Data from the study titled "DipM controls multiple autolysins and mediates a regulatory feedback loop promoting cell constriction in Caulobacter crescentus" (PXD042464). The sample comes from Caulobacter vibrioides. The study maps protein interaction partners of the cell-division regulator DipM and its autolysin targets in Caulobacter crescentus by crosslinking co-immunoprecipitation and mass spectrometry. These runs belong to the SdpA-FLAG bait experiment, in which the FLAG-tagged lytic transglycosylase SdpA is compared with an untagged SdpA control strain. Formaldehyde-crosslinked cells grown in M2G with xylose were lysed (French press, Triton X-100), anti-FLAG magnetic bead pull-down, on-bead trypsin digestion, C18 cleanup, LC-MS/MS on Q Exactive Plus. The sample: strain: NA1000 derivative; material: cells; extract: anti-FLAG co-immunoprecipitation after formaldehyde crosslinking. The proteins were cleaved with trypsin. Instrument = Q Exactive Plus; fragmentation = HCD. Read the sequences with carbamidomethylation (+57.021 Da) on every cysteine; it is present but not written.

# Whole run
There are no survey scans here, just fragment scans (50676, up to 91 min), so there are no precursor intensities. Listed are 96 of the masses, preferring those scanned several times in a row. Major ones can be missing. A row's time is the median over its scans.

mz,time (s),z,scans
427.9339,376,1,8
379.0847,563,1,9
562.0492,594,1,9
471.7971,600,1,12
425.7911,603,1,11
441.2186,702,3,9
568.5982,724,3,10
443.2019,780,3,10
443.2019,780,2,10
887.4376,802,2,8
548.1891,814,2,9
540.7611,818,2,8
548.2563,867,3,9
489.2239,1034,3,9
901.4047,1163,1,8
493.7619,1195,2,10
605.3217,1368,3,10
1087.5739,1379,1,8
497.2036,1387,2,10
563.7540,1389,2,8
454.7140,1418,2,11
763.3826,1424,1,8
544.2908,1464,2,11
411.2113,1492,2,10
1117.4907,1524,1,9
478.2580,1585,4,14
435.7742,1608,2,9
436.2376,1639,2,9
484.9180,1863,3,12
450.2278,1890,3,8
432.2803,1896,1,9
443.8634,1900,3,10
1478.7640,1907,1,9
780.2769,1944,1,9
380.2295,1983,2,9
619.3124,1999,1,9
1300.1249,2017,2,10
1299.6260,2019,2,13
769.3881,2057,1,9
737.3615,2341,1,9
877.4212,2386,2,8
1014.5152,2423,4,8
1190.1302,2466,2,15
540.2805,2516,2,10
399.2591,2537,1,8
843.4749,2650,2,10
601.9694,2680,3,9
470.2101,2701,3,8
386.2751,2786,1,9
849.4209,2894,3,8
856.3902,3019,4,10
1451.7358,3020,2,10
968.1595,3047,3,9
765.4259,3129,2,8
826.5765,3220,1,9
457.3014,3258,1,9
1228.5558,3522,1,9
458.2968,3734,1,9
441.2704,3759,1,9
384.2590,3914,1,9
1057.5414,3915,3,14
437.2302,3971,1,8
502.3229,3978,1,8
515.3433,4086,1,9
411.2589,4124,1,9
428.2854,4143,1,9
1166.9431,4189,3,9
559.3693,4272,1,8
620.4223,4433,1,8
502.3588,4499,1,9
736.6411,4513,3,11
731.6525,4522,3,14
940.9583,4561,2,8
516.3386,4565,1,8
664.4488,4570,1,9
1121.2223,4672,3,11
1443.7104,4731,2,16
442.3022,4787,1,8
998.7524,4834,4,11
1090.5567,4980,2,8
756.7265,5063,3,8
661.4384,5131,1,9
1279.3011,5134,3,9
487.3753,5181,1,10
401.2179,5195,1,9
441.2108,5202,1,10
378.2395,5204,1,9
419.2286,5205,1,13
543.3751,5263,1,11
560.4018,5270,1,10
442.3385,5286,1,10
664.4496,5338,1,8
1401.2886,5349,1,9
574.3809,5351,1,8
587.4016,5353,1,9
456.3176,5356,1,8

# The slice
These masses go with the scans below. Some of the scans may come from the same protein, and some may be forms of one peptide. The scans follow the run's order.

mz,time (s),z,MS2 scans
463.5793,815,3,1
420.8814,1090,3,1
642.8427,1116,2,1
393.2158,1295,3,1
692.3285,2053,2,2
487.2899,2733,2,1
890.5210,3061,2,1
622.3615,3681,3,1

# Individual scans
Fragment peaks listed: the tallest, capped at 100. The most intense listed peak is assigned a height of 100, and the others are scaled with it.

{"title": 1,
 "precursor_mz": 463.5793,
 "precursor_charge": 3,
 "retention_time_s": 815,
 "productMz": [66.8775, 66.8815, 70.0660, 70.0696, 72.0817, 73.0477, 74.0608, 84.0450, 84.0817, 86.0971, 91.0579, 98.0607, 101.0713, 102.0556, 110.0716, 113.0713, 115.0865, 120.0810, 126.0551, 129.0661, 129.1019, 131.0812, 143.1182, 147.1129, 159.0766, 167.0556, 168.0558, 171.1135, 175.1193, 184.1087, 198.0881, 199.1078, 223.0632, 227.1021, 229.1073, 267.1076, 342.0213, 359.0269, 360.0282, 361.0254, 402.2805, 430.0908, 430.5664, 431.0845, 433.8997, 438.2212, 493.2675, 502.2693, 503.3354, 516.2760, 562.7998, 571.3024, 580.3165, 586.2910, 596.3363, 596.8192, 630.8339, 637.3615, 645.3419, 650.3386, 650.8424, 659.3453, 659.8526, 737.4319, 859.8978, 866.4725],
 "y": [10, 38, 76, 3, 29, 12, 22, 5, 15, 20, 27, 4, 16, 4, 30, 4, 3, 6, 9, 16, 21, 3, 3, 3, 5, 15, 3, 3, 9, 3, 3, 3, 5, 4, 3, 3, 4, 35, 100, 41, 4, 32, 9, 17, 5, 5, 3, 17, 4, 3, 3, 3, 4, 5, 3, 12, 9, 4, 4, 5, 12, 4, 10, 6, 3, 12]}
Match: AGTGVHESFTVRK
Probability correct: 99%
From: Large ribosomal subunit protein bL19 (rplS, P58167)
Fragment annotation:
72.0817 → imm. V
74.0608 → y1 2+
84.0450 → imm. E-H2O
84.0817 → imm. K-NH3
101.0713 → a2
102.0556 → imm. E
110.0716 → imm. H
120.0810 → imm. F
129.0661 → b2
129.1019 → y1-H2O
147.1129 → y1
402.2805 → y3
493.2675 → y8-H2O 2+
502.2693 → y8 2+
503.3354 → y4
571.3024 → y10-H2O 2+
580.3165 → y10 2+
630.8339 → y11 2+
650.3386 → y12-H2O 2+
650.8424 → y12-NH3 2+
659.3453 → y12 2+
737.4319 → y6
866.4725 → y7

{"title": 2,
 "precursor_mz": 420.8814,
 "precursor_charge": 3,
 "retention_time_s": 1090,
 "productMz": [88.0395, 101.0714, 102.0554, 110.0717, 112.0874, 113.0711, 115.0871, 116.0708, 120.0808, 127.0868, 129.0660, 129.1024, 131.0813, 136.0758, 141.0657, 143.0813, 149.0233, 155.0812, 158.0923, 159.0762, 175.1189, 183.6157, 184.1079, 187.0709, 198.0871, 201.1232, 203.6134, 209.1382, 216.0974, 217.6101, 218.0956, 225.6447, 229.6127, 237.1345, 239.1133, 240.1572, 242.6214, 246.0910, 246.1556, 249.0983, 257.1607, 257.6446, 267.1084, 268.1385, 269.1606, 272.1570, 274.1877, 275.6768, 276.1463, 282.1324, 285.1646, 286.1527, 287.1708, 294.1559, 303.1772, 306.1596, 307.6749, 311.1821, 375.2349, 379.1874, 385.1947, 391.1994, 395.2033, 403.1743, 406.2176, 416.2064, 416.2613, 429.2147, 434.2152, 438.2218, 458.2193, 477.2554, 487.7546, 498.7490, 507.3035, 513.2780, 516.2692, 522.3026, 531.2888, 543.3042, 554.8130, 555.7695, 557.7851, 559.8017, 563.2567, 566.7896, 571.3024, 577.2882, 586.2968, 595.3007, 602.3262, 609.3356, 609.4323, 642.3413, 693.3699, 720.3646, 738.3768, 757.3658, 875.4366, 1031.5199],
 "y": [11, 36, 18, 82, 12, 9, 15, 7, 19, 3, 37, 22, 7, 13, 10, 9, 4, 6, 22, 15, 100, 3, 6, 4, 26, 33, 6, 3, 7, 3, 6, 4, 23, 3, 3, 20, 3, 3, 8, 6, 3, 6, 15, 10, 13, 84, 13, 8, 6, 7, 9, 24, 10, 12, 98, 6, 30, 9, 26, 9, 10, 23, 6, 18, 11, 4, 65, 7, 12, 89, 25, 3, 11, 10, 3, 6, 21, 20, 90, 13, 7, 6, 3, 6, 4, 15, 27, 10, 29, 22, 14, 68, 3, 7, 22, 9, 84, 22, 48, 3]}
Relative to scan 1, the neutral mass is about 128.09 Da lighter. Recurring here: scan 1's b2. Moved by the same mass, divided by the ion's charge: that scan's y3 to 274.1877 (y2 here), y4 to 375.2349 (y3 here), y6 to 609.3356 (y5 here), y7 to 738.3768 (y6 here), y8 2+ to 438.2218 (y7 2+ here).
Match: AGTGVHESFTVR
Probability correct: 99%
From: Large ribosomal subunit protein bL19 (rplS, P58167)
Fragment annotation:
101.0714 → a2
102.0554 → imm. E
110.0717 → imm. H
112.0874 → imm. R-NH3
120.0808 → imm. F
129.0660 → b2
131.0813 → int(GT-CO)
141.0657 → int(GT-H2O)
158.0923 → y1-NH3
159.0762 → int(GT)
175.1189 → y1
198.0871 → int(GTG-H2O)
201.1232 → int(TV)
209.1382 → int(VH-CO)
216.0974 → int(GTG)
237.1345 → int(VH)
239.1133 → int(HE-CO)
249.0983 → int(HE-H2O)
257.1607 → y2-NH3
267.1084 → int(HE)
274.1877 → y2
294.1559 → int(GVH)
375.2349 → y3
395.2033 → int(TGVH)
429.2147 → y7-H2O 2+
438.2218 → y7 2+
487.7546 → y8 2+
516.2692 → y9 2+
522.3026 → y4
557.7851 → y10-H2O 2+
566.7896 → y10 2+
586.2968 → y11-H2O 2+
595.3007 → y11 2+
609.3356 → y5
720.3646 → y6-H2O
738.3768 → y6
875.4366 → y7
1031.5199 → y9

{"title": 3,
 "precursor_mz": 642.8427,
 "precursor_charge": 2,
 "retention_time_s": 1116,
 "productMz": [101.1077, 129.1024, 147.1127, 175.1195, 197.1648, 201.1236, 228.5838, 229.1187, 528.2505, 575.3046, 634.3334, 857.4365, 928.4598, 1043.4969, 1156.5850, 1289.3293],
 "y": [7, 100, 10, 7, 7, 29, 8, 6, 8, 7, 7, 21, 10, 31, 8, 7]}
Match: KIDAPNALEGEK
Probability correct: 99%
From: Uncharacterized protein (CCNA_02781, A0A0H3CBG1)
Fragment annotation:
101.1077 → a1
129.1024 → y1-H2O
147.1127 → y1
575.3046 → y5
634.3334 → precursor-NH3 2+
857.4365 → y8
1043.4969 → y10
1156.5850 → y11

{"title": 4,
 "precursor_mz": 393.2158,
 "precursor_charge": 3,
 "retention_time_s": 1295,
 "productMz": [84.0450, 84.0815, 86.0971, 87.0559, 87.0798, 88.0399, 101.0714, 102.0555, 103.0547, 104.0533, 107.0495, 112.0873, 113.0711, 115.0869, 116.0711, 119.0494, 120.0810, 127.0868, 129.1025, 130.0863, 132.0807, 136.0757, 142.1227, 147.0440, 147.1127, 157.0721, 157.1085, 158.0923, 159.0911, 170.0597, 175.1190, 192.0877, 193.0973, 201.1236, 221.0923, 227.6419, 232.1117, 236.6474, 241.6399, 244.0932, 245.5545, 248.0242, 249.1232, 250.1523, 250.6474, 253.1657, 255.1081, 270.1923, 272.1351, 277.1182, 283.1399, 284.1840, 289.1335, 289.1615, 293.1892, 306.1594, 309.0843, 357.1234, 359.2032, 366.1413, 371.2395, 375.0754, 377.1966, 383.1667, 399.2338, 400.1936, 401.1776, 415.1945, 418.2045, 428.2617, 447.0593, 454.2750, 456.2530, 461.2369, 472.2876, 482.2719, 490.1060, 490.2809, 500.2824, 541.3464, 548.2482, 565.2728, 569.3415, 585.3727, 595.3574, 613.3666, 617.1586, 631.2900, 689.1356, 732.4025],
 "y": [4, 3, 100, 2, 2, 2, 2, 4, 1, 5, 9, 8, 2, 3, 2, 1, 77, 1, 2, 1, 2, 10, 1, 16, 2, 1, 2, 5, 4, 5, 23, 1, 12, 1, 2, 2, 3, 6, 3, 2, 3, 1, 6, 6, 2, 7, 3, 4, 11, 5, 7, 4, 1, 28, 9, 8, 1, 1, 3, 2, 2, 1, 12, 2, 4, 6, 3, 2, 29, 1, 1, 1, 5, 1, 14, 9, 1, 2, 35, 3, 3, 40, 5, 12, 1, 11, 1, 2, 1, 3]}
Match: IRETIFENR
Probability correct: 99%
From: UDP-N-acetylglucosamine 1-carboxyvinyltransferase (murA, B8GZB1)
Fragment annotation:
84.0450 → imm. E-H2O
86.0971 → imm. L/I
87.0559 → imm. N
102.0555 → imm. E
112.0873 → imm. R-NH3
120.0810 → imm. F
127.0868 → b2-NH3 2+
157.1085 → y1-H2O
158.0923 → y1-NH3
175.1190 → y1
241.6399 → b4-H2O 2+
244.0932 → int(EN)
249.1232 → int(FE-CO)
250.6474 → b4 2+
253.1657 → b2-NH3
270.1923 → b2
272.1351 → y2-NH3
277.1182 → int(FE)
283.1399 → y4 2+
289.1615 → y2
371.2395 → a3
399.2338 → b3
400.1936 → y3-H2O
401.1776 → y3-NH3
418.2045 → y3
472.2876 → a4
482.2719 → b4-H2O
500.2824 → b4
548.2482 → y4-NH3
565.2728 → y4
585.3727 → a5
595.3574 → b5-H2O
613.3666 → b5

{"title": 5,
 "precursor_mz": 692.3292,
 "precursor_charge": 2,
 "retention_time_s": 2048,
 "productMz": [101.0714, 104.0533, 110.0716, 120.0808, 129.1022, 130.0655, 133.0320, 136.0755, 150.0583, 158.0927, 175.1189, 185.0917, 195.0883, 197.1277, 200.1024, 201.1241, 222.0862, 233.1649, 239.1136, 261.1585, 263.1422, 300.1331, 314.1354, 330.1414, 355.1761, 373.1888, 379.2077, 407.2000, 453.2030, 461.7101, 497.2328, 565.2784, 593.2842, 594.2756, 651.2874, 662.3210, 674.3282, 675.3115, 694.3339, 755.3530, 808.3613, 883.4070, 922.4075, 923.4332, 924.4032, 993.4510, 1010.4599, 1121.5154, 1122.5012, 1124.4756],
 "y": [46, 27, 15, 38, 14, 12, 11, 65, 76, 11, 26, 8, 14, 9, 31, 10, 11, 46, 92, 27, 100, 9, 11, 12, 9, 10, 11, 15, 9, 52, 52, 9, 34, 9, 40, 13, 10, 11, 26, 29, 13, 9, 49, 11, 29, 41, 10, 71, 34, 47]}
Match: THPAWTGGNAQLM
Probability correct: 99%
From: Large ribosomal subunit protein bL31 (rpmE, B8H4M5)
Fragment annotation:
101.0714 → imm. Q
104.0533 → imm. M
110.0716 → imm. H
150.0583 → y1
200.1024 → int(AQ)
239.1136 → b2
263.1422 → y2
330.1414 → int(TGGN)
355.1761 → int(PAW)
373.1888 → y3-H2O
379.2077 → a4
407.2000 → b4
453.2030 → b9-NH3 2+
461.7101 → b9 2+
497.2328 → b10 2+
593.2842 → b5
694.3339 → b6
808.3613 → b8
922.4075 → b9
993.4510 → b10
1121.5154 → b11

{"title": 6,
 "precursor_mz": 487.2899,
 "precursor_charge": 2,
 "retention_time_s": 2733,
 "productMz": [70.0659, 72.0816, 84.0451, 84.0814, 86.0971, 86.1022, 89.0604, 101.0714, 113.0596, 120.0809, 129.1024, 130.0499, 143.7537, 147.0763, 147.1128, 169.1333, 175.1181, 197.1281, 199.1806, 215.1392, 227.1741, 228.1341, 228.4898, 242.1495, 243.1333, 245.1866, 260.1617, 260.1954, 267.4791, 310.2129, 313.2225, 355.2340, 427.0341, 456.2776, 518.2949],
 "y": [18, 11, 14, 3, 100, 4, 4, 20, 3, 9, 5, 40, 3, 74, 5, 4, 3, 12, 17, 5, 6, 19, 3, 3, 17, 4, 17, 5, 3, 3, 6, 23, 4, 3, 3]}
Match: IIQYPVIQ
Probability correct: 95%
From: Stomatin/prohibitin-related protein (CCNA_02619, A0A0H3CA87)
Fragment annotation:
70.0659 → imm. P
72.0816 → imm. V
84.0451 → imm. Q-NH3
86.0971 → imm. L/I
101.0714 → imm. Q
130.0499 → y1-NH3
147.0763 → y1
169.1333 → int(PV-CO)
197.1281 → int(PV)
199.1806 → a2
227.1741 → b2
242.1495 → y2-H2O
243.1333 → y2-NH3
260.1617 → y2
310.2129 → int(PVI)
355.2340 → b3
456.2776 → y4
518.2949 → b4

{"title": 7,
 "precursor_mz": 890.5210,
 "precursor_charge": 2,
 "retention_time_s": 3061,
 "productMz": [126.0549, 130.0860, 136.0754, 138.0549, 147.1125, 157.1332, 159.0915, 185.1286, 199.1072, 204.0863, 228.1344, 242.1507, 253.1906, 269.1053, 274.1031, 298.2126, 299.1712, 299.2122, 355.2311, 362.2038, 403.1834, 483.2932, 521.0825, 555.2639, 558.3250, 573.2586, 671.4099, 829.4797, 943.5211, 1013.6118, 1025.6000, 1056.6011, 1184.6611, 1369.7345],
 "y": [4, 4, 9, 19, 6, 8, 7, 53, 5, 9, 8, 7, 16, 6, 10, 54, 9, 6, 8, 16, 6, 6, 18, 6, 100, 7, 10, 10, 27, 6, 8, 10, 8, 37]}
Match: IAIIGGAQLNGTIPVSGAK
Probability correct: 99%
From: UDP-N-acetylglucosamine 1-carboxyvinyltransferase (murA, B8GZB1)
Fragment annotation:
130.0860 → y1-NH3
147.1125 → y1
157.1332 → a2
185.1286 → b2
228.1344 → int(LN)
242.1507 → int(QL)
298.2126 → b3
299.1712 → int(IGGA)
355.2311 → int(AIIG)
362.2038 → y4
558.3250 → y6
671.4099 → y7
829.4797 → y9
943.5211 → y10
1056.6011 → y11
1184.6611 → y12
1369.7345 → y15

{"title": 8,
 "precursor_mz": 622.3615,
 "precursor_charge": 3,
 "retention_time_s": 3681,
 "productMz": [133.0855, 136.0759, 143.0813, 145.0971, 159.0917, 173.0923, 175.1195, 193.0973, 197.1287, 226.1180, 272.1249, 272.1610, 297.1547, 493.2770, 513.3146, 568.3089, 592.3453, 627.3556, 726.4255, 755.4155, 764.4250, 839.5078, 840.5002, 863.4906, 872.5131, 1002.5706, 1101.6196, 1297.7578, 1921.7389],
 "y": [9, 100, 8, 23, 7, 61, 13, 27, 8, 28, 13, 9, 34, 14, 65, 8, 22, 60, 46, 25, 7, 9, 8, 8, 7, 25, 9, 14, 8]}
Match: TAVPQAPVVYLVNPGLAR
Probability correct: 99%
From: Uncharacterized protein (CCNA_02781, A0A0H3CBG1)
Fragment annotation:
136.0759 → imm. Y
145.0971 → a2
173.0923 → b2
175.1195 → y1
197.1287 → int(VP)
226.1180 → int(PQ)
272.1610 → b3
297.1547 → int(PQA)
493.2770 → y9-NH3 2+
513.3146 → y5
568.3089 → b6
592.3453 → y11-NH3 2+
627.3556 → y6
726.4255 → y7
764.4250 → b8
839.5078 → y8
863.4906 → b9
1002.5706 → y9
1101.6196 → y10
1297.7578 → y12

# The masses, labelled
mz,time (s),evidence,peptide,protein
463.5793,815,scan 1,AGTGVHESFTVRK,rplS
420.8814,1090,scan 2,AGTGVHESFTVR,rplS
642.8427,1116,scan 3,KIDAPNALEGEK,Uncharacterized protein (A0A0H3CBG1)
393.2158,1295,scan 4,IRETIFENR,murA
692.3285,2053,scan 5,THPAWTGGNAQLM,rpmE
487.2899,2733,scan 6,IIQYPVIQ,Stomatin/prohibitin-related protein (A0A0H3CA87)
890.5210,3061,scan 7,IAIIGGAQLNGTIPVSGAK,murA
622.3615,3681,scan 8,TAVPQAPVVYLVNPGLAR,Uncharacterized protein (A0A0H3CBG1)

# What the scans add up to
- Scans 1 and 2: 2 peptides of Large ribosomal subunit protein bL19 (rplS, P58167). These scans cover residues 57-69 of its 131 residues.
- Scans 3 and 8: 2 peptides of Uncharacterized protein (CCNA_02781, A0A0H3CBG1). These scans cover residues 43-60 and 104-115 of its 198 residues.
- Scans 4 and 7: 2 peptides of UDP-N-acetylglucosamine 1-carboxyvinyltransferase (murA, B8GZB1). These scans cover residues 4-22 and 328-336 of its 429 residues.